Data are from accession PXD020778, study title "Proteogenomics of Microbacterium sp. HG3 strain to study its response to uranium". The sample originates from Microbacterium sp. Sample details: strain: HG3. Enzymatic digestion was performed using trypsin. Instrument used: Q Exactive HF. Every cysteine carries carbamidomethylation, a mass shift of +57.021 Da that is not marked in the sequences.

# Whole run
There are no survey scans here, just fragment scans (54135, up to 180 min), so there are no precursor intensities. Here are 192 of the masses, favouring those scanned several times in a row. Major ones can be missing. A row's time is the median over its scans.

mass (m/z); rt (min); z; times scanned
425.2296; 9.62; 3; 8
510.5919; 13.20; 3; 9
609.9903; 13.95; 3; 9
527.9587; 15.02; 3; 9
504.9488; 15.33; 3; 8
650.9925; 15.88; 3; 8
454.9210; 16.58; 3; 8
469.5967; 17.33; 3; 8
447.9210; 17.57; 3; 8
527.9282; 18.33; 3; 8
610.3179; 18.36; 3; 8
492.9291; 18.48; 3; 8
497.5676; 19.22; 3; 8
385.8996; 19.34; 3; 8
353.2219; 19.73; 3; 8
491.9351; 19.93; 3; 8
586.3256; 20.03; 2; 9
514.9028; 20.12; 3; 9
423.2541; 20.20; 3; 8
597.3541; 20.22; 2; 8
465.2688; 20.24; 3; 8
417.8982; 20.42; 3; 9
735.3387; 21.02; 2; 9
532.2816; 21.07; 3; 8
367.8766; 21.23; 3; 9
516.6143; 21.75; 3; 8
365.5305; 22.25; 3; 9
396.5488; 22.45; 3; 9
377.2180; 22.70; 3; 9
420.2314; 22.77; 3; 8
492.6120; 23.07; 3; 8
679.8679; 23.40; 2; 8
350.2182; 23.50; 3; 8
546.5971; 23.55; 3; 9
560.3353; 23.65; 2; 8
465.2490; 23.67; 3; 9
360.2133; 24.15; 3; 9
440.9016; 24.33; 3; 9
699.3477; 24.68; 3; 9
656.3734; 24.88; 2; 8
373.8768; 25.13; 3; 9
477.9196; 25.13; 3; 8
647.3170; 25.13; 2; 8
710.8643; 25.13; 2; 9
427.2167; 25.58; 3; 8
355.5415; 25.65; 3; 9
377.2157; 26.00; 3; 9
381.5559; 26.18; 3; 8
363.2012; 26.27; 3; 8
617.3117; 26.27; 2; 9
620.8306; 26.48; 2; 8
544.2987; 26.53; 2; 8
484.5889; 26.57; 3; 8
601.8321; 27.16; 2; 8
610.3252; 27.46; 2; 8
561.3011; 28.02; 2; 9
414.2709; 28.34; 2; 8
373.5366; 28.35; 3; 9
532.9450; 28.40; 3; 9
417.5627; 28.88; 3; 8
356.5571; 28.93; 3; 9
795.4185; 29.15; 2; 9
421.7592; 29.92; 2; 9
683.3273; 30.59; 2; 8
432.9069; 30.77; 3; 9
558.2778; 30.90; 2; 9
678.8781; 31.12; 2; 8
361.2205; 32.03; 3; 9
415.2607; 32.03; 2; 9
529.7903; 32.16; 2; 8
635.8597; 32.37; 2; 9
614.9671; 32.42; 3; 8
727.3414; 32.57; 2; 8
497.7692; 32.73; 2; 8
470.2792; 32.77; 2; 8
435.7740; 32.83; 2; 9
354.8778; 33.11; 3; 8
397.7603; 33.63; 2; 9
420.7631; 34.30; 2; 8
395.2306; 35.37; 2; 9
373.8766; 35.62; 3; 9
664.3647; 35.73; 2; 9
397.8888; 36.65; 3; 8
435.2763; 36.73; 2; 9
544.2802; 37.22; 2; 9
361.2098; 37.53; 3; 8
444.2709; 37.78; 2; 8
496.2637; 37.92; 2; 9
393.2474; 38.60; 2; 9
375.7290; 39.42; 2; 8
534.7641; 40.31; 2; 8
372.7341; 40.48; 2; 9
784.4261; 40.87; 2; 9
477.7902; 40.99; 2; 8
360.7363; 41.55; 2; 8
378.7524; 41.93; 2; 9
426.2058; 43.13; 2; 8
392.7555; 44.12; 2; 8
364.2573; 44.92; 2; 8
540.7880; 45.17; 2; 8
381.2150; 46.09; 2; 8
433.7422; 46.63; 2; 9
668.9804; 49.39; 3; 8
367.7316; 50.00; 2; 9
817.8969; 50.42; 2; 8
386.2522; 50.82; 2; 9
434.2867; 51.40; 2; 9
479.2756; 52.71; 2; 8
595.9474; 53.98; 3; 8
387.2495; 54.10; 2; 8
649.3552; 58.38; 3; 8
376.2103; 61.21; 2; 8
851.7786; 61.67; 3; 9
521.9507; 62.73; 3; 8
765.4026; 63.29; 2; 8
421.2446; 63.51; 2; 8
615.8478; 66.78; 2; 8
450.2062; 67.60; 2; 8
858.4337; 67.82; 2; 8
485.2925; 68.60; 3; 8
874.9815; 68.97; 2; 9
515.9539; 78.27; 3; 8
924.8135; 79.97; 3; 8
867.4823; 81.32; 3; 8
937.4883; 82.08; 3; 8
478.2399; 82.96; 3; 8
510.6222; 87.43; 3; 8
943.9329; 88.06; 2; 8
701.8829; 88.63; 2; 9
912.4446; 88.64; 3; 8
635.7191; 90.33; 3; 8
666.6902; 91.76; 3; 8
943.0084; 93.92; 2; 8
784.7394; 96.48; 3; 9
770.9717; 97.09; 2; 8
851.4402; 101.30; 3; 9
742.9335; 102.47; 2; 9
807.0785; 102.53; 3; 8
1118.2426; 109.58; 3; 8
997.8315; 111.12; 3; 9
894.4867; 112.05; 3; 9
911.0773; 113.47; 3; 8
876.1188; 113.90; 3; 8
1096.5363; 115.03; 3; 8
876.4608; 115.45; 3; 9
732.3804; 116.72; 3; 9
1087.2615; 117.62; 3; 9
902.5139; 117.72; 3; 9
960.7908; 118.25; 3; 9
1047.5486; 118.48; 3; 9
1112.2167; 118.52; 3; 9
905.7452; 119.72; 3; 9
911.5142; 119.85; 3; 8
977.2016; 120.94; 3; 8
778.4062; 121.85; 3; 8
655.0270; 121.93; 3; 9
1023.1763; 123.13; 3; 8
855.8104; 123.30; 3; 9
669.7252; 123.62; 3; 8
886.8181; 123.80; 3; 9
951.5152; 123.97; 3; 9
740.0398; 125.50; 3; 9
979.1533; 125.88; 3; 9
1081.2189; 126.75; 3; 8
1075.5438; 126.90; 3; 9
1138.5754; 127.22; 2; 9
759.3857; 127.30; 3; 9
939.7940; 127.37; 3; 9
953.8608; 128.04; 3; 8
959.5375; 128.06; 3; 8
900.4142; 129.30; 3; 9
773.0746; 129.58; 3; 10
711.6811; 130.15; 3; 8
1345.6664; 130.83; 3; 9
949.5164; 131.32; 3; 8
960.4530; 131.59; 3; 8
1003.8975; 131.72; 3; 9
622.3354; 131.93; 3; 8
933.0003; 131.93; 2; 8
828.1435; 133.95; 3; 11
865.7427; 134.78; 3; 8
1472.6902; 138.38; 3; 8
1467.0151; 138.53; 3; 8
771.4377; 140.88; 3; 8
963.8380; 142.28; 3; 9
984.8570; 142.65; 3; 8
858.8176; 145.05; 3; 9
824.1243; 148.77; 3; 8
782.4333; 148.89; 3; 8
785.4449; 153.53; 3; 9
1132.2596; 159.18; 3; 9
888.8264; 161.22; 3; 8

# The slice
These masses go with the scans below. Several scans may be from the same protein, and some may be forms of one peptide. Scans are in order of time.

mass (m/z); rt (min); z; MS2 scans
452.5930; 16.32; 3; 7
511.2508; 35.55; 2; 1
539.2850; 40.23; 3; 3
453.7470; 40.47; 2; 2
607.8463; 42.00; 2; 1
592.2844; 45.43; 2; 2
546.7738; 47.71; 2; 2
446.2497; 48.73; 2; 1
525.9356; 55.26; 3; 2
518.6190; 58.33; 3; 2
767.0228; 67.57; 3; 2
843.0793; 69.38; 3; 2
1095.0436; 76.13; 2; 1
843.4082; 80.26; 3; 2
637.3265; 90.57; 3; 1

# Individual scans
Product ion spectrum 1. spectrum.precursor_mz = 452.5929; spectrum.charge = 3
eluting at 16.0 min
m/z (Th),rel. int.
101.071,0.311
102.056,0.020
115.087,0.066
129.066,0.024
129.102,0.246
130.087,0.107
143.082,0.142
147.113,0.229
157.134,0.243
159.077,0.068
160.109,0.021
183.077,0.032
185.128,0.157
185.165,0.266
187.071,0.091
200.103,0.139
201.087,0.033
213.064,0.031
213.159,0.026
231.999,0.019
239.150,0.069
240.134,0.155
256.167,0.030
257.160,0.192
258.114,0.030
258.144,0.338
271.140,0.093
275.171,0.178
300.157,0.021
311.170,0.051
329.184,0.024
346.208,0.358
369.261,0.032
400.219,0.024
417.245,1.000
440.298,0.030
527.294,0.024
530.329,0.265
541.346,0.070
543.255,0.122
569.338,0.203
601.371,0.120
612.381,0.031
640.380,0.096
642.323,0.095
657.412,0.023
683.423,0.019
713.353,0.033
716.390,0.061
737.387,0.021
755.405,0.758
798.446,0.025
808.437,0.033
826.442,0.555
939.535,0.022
Suggested sequence: LVRAEADAIAAQK, high, 99%
Identified fragments: 101.071 is imm. Q; 102.056 is imm. E; 115.087 is AA-CO internal; 129.102 is y1-H2O; 130.087 is y1-NH3; 143.082 is AA internal; 147.113 is y1; 157.134 is AI-CO internal; 159.077 is AD-CO internal; 183.077 is AE-H2O internal; 185.128 is AI internal; 185.165 is a2; 187.071 is AD internal; 200.103 is AQ internal; 201.087 is AE internal; 213.159 is b2; 256.167 is AIA internal; 257.160 is y2-H2O; 258.144 is y2-NH3; 271.140 is AAQ internal; 275.171 is y2; 300.157 is DAI internal; 329.184 is y3-NH3; 346.208 is y3; 369.261 is b3; 400.219 is y4-NH3; 417.245 is y4; 440.298 is b4; 530.329 is y5; 541.346 is a5; 569.338 is b5; 601.371 is y6; 612.381 is a6; 640.380 is b6; 716.390 is y7; 737.387 is b7-H2O; 755.405 is b7; 798.446 is a8; 808.437 is b8-H2O; 826.442 is b8; 939.535 is b9

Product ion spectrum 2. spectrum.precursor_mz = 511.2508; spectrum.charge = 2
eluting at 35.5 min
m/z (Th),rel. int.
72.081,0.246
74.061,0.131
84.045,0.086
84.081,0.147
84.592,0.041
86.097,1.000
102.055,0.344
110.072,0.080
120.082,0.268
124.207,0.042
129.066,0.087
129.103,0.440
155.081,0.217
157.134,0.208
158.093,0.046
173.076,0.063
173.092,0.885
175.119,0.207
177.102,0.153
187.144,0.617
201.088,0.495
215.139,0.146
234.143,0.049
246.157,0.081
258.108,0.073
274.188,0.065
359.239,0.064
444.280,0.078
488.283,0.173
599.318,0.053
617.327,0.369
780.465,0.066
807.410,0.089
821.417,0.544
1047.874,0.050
Suggested sequence: AEGFEEIAR, high, 99%
Identified fragments: 84.045 is imm. E-H2O; 86.097 is imm. L/I; 102.055 is imm. E; 120.082 is imm. F; 158.093 is y1-NH3; 173.092 is a2; 175.119 is y1; 201.088 is b2; 246.157 is y2; 258.108 is b3; 359.239 is y3; 488.283 is y4; 599.318 is y5-H2O; 617.327 is y5; 821.417 is y7

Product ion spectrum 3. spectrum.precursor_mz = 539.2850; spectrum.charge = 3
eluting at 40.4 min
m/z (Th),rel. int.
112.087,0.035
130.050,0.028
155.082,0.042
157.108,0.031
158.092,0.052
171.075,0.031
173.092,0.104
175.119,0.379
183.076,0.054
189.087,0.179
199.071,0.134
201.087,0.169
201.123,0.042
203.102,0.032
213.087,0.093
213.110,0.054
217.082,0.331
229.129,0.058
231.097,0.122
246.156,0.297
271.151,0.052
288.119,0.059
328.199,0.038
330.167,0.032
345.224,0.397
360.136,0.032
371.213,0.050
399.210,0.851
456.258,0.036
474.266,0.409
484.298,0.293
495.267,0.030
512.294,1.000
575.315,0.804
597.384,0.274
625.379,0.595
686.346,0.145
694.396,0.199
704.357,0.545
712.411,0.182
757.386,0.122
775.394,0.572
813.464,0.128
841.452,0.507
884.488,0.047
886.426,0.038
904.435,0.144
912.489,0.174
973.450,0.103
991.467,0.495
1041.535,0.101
Suggested sequence: RNQLISEAETEVAR, high, 99%
Identified fragments: 112.087 is imm. R-NH3; 157.108 is y1-H2O; 158.092 is y1-NH3; 173.092 is EA-CO internal; 175.119 is y1; 183.076 is EA-H2O internal; 189.087 is SE-CO internal; 199.071 is SE-H2O internal; 201.087 is EA internal; 201.123 is IS internal; 203.102 is ET-CO internal; 213.087 is ET-H2O internal; 217.082 is SE internal; 229.129 is y2-NH3; 231.097 is ET internal; 246.156 is y2; 271.151 is b2; 288.119 is SEA internal; 328.199 is y3-NH3; 330.167 is ISE internal; 345.224 is y3; 371.213 is a3; 399.210 is b3; 456.258 is y4-H2O; 474.266 is y4; 484.298 is a4; 495.267 is b4-NH3; 512.294 is b4; 575.315 is y5; 597.384 is a5; 625.379 is b5; 686.346 is y6-H2O; 694.396 is b6-H2O; 704.357 is y6; 712.411 is b6; 757.386 is y7-H2O; 775.394 is y7; 841.452 is b7; 884.488 is a8; 886.426 is y8-H2O; 904.435 is y8; 912.489 is b8; 973.450 is y9-H2O; 991.467 is y9; 1041.535 is b9

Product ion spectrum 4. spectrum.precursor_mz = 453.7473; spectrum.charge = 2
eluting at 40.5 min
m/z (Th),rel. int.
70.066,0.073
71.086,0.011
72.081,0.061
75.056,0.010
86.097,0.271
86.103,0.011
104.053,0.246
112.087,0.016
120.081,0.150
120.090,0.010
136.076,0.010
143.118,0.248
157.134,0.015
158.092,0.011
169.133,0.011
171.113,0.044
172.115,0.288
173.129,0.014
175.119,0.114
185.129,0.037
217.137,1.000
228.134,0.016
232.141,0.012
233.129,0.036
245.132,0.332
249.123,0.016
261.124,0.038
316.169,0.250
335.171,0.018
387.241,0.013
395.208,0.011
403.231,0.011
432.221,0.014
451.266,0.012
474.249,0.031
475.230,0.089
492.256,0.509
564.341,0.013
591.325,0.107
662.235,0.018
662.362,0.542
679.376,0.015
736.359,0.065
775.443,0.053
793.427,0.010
Suggested sequence: MIAVPYGR, high, 99%
Identified fragments: 70.066 is imm. P; 72.081 is imm. V; 86.097 is imm. L/I; 104.053 is imm. M; 112.087 is imm. R-NH3; 136.076 is imm. Y; 143.118 is AV-CO internal; 157.134 is IA-CO internal; 158.092 is y1-NH3; 171.113 is AV internal; 175.119 is y1; 185.129 is IA internal; 217.137 is a2; 232.141 is y2; 233.129 is PY-CO internal; 245.132 is b2; 261.124 is PY internal; 316.169 is b3; 395.208 is y3; 474.249 is y4-H2O; 475.230 is y4-NH3; 492.256 is y4; 591.325 is y5; 662.362 is y6; 775.443 is y7

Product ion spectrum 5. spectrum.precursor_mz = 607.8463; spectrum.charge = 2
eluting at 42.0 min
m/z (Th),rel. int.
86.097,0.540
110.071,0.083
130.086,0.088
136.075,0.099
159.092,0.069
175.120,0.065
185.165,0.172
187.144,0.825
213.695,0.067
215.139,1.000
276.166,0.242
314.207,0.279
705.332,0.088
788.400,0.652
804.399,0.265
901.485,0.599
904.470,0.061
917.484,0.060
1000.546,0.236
Suggested sequence: TLVLGSNGQLGR, fairly high, 90%
Identified fragments: 86.097 is imm. L/I; 175.120 is y1; 187.144 is a2; 215.139 is b2; 314.207 is b3; 788.400 is y8; 901.485 is y9; 1000.546 is y10

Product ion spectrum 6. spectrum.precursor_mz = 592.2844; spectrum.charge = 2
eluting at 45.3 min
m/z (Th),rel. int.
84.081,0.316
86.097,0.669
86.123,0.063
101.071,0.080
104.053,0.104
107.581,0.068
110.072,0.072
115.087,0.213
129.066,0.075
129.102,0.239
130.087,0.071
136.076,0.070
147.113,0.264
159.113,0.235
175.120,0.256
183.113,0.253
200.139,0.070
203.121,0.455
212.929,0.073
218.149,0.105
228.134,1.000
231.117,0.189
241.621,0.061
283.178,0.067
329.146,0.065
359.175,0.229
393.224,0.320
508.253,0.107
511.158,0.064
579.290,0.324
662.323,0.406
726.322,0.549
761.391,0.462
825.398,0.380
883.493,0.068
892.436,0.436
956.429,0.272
Suggested sequence: GAVMVM[Oxidation]ADFAR, high, 99%
Identified fragments: 101.071 is a2; 104.053 is imm. M; 129.066 is b2; 175.120 is y1; 200.139 is a3; 203.121 is VM-CO internal; 228.134 is b3; 231.117 is VM internal; 359.175 is b4; 393.224 is y3; 508.253 is y4; 579.290 is y5; 662.323 is y6-CH4SO; 726.322 is y6; 761.391 is y7-CH4SO; 825.398 is y7; 892.436 is y8-CH4SO; 956.429 is y8

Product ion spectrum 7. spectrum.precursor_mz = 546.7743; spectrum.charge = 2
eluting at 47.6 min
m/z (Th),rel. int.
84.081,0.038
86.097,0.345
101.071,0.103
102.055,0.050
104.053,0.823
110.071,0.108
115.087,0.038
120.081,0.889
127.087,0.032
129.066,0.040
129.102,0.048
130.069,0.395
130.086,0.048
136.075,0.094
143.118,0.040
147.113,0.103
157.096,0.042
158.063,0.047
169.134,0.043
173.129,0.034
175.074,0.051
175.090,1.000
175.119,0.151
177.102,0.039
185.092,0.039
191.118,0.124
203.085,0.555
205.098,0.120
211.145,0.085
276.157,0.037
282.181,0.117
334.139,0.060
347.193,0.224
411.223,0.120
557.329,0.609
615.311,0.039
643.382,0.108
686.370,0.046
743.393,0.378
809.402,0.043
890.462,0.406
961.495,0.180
Suggested sequence: MAFGEPLAEK, high, 99%
Identified fragments: 84.081 is imm. K-NH3; 86.097 is imm. L/I; 102.055 is imm. E; 104.053 is imm. M; 120.081 is imm. F; 129.102 is y1-H2O; 130.086 is y1-NH3; 147.113 is y1; 175.090 is a2; 177.102 is FG-CO internal; 203.085 is b2; 205.098 is FG internal; 211.145 is PL internal; 276.157 is y2; 282.181 is PLA internal; 334.139 is FGE internal; 347.193 is y3; 411.223 is EPLA internal; 557.329 is y5; 686.370 is y6; 743.393 is y7; 890.462 is y8; 961.495 is y9

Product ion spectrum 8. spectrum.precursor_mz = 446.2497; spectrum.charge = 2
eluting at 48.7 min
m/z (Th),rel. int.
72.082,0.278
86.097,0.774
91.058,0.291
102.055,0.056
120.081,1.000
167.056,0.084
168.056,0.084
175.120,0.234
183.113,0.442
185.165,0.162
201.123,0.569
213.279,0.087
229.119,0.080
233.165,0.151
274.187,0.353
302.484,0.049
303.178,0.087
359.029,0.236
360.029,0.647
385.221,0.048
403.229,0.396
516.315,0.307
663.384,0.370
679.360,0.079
Suggested sequence: EVFLEVR, high, 99%
Identified fragments: 72.082 is imm. V; 86.097 is imm. L/I; 102.055 is a1; 120.081 is imm. F; 175.120 is y1; 201.123 is a2; 229.119 is b2; 274.187 is y2; 385.221 is y3-H2O; 403.229 is y3; 516.315 is y4; 663.384 is y5

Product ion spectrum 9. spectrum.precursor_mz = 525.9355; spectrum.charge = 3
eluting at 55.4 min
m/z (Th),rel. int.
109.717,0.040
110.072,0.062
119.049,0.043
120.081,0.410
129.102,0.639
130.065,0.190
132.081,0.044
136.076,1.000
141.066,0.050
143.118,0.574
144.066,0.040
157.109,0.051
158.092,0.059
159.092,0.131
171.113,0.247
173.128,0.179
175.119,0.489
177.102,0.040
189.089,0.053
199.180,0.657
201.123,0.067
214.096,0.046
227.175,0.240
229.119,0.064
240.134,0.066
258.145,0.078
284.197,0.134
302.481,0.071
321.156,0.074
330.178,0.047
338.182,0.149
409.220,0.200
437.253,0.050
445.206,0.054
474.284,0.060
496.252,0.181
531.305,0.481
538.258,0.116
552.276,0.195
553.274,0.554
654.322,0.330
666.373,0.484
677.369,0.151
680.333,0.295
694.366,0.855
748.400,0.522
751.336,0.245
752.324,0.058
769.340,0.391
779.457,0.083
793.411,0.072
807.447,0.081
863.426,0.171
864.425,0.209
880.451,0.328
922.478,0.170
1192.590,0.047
Suggested sequence: RLGFGYLDTGSAYR, high, 99%
Identified fragments: 120.081 is imm. F; 136.076 is imm. Y; 143.118 is LG-CO internal; 157.109 is y1-H2O; 158.092 is y1-NH3; 171.113 is LG internal; 175.119 is y1; 201.123 is LD-CO internal; 229.119 is LD internal; 321.156 is y2-NH3; 338.182 is y2; 409.220 is y3; 474.284 is b4; 496.252 is y4; 531.305 is b5; 553.274 is y5; 654.322 is y6; 666.373 is a6; 694.366 is b6; 751.336 is y7-H2O; 752.324 is y7-NH3; 779.457 is a7; 807.447 is b7; 864.425 is y8-H2O; 922.478 is b8

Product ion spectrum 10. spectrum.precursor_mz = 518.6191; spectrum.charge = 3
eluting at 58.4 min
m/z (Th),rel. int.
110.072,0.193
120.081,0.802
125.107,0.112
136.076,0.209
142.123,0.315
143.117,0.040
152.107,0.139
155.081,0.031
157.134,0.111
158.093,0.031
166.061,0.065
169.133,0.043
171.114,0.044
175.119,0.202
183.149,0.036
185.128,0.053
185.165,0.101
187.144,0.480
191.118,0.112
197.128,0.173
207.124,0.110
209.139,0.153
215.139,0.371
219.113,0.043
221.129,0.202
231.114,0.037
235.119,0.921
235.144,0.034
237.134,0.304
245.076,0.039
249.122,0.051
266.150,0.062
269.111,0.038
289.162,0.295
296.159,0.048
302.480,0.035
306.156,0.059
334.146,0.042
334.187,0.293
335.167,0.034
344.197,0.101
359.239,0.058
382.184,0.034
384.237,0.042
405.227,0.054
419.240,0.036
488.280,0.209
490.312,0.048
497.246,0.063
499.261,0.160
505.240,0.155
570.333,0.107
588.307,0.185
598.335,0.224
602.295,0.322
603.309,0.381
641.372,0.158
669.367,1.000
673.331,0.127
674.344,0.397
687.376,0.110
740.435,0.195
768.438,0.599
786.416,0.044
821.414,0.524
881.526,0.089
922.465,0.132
Suggested sequence: NLRDVAVLAPHVYS, high, 99%
Identified fragments: 110.072 is imm. H; 136.076 is imm. Y; 269.111 is y2; 306.156 is APH internal; 334.187 is PHV internal; 384.237 is b3; 405.227 is APHV internal; 419.240 is LAPH internal; 499.261 is b4; 505.240 is y4; 570.333 is a5; 598.335 is b5; 602.295 is y5; 641.372 is a6; 669.367 is b6; 673.331 is y6; 768.438 is b7; 786.416 is y7; 881.526 is b8

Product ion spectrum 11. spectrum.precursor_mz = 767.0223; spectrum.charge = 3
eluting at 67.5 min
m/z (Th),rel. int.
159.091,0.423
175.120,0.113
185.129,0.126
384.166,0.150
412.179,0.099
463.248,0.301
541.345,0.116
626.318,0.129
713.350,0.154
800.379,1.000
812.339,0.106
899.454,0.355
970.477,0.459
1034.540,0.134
Suggested sequence: ALPFHAPM[Oxidation]DWM[Oxidation]AVSSYGASTK, fairly high, 90%
Identified fragments: 159.091 is y3-H2O^2; 185.129 is b2; 463.248 is y5; 626.318 is y6; 713.350 is y7; 800.379 is y8; 899.454 is y9; 970.477 is y10

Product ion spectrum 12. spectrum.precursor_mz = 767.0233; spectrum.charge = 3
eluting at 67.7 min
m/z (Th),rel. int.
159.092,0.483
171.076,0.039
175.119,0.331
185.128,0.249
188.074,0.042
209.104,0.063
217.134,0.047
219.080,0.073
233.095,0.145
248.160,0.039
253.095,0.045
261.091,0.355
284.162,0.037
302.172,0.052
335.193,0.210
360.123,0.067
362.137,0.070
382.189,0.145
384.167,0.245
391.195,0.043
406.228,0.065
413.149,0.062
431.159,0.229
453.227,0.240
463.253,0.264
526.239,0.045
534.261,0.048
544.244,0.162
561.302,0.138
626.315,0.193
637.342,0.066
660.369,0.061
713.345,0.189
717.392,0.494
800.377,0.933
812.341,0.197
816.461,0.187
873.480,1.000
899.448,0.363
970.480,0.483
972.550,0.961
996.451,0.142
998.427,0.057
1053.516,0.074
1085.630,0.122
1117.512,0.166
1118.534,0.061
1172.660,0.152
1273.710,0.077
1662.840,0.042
Same precursor as scan 11 and at about the same time. Shared peaks include that scan's b2, y5, y6, y7, y8, y9 and y10.
Suggested sequence: ALPFHAPM[Oxidation]DWM[Oxidation]AVSSYGASTK, high, 99%
Identified fragments: 159.092 is y3-H2O^2; 185.128 is b2; 248.160 is y2; 335.193 is y3; 360.123 is PM[Oxidation]D internal; 382.189 is PFH internal; 406.228 is y4; 431.159 is APM[Oxidation]D internal; 463.253 is y5; 626.315 is y6; 637.342 is b6; 713.345 is y7; 800.377 is y8; 899.448 is y9; 970.480 is y10; 996.451 is b9; 1053.516 is y11-CH4SO; 1117.512 is y11; 1118.534 is b10-CH4SO
Likely interfering peptide: METSIVGVGVGITDR, charge 2, m/z 767.40; its peaks: 175.119 is y1; 261.091 is b2; 362.137 is b3; 391.195 is y3; 561.302 is y5; 660.369 is y6; 717.392 is y7; 816.461 is y8; 873.480 is y9; 972.550 is y10; 1085.630 is y11; 1172.660 is y12; 1273.710 is y13

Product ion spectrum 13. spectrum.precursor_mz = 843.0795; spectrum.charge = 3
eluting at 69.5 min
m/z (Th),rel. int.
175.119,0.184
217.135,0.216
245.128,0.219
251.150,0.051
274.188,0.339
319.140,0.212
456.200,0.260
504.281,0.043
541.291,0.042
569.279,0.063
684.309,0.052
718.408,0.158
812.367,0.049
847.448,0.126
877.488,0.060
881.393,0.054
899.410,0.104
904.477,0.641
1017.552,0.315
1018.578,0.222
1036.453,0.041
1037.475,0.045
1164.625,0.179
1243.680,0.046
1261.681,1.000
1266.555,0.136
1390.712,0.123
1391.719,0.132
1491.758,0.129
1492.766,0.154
Suggested sequence: NGFHLDGASHTEPFLGETLTEVR, high, 99%
Identified fragments: 175.119 is y1; 217.135 is PF-CO internal; 245.128 is PF internal; 251.150 is HL internal; 274.188 is y2; 319.140 is b3; 456.200 is b4; 504.281 is y4; 541.291 is a5; 569.279 is b5; 684.309 is b6; 718.408 is y6; 812.367 is b8; 847.448 is y7; 881.393 is b9-H2O; 899.410 is b9; 904.477 is y8; 1017.552 is y9; 1036.453 is b10; 1164.625 is y10; 1243.680 is y11-H2O; 1261.681 is y11; 1266.555 is b12; 1390.712 is y12; 1391.719 is y12 iso1; 1491.758 is y13; 1492.766 is y13 iso1

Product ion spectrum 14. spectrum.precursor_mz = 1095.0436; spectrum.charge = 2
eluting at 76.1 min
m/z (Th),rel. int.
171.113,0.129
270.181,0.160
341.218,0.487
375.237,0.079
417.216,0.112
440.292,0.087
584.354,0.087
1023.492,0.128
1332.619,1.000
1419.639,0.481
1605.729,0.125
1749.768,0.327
Suggested sequence: AVVAVGSWSPPDSQLYDNAGR, fairly high, 90%
Identified fragments: 171.113 is b2; 270.181 is b3; 341.218 is b4; 417.216 is y4; 440.292 is b5; 1023.492 is y9; 1332.619 is y12; 1419.639 is y13; 1605.729 is y14; 1749.768 is y16

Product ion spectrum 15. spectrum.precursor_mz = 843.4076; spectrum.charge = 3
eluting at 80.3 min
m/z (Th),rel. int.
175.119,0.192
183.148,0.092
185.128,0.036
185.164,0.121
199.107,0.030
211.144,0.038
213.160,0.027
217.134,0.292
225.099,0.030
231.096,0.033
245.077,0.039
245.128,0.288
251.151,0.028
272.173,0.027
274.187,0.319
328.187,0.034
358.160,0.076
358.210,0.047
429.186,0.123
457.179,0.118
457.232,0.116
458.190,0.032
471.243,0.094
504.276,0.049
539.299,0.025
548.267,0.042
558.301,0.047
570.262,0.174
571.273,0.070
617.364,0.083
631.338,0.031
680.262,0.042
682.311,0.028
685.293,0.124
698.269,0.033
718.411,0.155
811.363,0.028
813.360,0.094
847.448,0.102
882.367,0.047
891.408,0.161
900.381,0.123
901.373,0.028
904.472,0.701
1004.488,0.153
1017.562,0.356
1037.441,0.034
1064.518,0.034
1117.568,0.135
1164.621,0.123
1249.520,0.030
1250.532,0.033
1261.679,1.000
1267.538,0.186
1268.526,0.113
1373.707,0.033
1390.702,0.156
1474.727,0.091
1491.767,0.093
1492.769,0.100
Relative to scan 13, the neutral mass is about 0.98 Da heavier. Recurring here: scan 13's y6, y7, y8, y9, y10, y11, y12 and y13. Moved by the same mass: that scan's b4 to 457.179, b5 to 570.262, b6 to 685.293, b8 to 813.360, b9 to 900.381.
Suggested sequence: N[Deamidated]GFHLDGASHTEPFLGETLTEVR, fairly high, 95%
Identified fragments: 175.119 is y1; 217.134 is PF-CO internal; 225.099 is SH internal; 231.096 is TE internal; 245.128 is PF internal; 251.151 is HL internal; 274.187 is y2; 358.210 is PFL internal; 429.186 is a4; 457.179 is b4; 504.276 is y4; 570.262 is b5; 617.364 is y5; 631.338 is y11^2; 685.293 is b6; 718.411 is y6; 813.360 is b8; 847.448 is y7; 882.367 is b9-H2O; 900.381 is b9; 904.472 is y8; 1017.562 is y9; 1037.441 is b10; 1164.621 is y10; 1249.520 is b12-H2O; 1250.532 is b12-H2O iso1; 1261.679 is y11; 1267.538 is b12; 1373.707 is y12-NH3; 1390.702 is y12; 1474.727 is y13-NH3; 1491.767 is y13; 1492.769 is y13 iso1

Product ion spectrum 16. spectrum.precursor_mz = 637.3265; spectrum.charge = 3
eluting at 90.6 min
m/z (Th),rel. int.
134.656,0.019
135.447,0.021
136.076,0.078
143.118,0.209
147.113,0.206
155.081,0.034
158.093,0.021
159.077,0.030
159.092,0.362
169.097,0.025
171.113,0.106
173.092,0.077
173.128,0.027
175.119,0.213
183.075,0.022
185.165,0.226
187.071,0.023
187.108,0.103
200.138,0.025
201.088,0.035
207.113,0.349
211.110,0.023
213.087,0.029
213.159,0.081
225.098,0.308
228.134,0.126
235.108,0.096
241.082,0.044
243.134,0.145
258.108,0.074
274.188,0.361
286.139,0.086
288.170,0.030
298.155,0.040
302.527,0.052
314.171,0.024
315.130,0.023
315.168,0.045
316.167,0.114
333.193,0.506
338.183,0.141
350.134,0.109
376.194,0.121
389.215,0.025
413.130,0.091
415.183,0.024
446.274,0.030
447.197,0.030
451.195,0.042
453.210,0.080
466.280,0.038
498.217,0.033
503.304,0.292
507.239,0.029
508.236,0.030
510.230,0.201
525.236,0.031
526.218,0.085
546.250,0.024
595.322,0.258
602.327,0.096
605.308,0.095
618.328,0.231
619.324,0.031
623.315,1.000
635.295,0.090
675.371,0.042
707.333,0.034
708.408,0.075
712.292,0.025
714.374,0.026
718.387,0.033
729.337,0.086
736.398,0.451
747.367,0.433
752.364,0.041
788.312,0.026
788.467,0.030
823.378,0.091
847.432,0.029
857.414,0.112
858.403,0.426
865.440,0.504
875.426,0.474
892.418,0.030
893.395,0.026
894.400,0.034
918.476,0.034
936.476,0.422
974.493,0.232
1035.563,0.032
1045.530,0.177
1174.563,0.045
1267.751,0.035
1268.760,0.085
Suggested sequence: SHIDGLIEAVQEDGLWK, high, 99%
Identified fragments: 143.118 is GL-CO internal; 147.113 is y1; 159.092 is imm. W; 171.113 is GL internal; 173.092 is EA-CO internal; 183.075 is EA-H2O internal; 200.138 is VQ-CO internal; 201.088 is EA internal; 225.098 is b2; 228.134 is VQ internal; 243.134 is IE internal; 258.108 is QE internal; 286.139 is IDG internal; 314.171 is IEA internal; 316.167 is y2-NH3; 333.193 is y2; 338.183 is b3; 415.183 is EDGL internal; 446.274 is y3; 453.210 is b4; 510.230 is b5; 595.322 is a6; 605.308 is b6-H2O; 618.328 is y5; 623.315 is b6; 708.408 is a7; 718.387 is b7-H2O; 736.398 is b7; 747.367 is y6; 847.432 is b8-H2O; 857.414 is y7-H2O; 858.403 is y7-NH3; 865.440 is b8; 875.426 is y7; 918.476 is b9-H2O; 936.476 is b9; 974.493 is y8; 1045.530 is y9; 1174.563 is y10

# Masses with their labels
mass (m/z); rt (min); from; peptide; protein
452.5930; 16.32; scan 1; LVRAEADAIAAQK; -
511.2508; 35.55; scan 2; AEGFEEIAR; rimI
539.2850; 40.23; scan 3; RNQLISEAETEVAR; -
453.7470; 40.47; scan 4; MIAVPYGR; PH domain-containing protein (A0AAJ5VCF8)
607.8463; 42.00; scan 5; TLVLGSNGQLGR; -
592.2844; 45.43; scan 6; GAVMVM[Oxidation]ADFAR; hpt
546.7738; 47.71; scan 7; MAFGEPLAEK; Acyl-CoA dehydrogenase family protein (A0AAJ6AML4)
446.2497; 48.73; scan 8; EVFLEVR; rimI
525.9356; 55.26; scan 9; RLGFGYLDTGSAYR; -
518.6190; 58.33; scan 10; NLRDVAVLAPHVYS; hpt
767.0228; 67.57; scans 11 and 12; ALPFHAPM[Oxidation]DWM[Oxidation]AVSSYGASTK; hpt
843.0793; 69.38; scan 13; NGFHLDGASHTEPFLGETLTEVR; -
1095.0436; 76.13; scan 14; AVVAVGSWSPPDSQLYDNAGR; -
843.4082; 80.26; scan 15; N[Deamidated]GFHLDGASHTEPFLGETLTEVR; -
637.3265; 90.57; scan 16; SHIDGLIEAVQEDGLWK; -

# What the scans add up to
- Scans 2 and 8: 2 peptides of Ribosomal protein S18-alanine N-acetyltransferase (rimI, A0ACD4B953, Microbacterium maritypicum). These scans cover residues 102-108 and 120-128 of its 162 residues.
- Scans 6, 10, 11 and 12: 3 peptides of Hypoxanthine phosphoribosyltransferase (hpt, A0ACD4B724, Microbacterium maritypicum). These scans cover residues 48-79 and 170-183 of its 183 residues.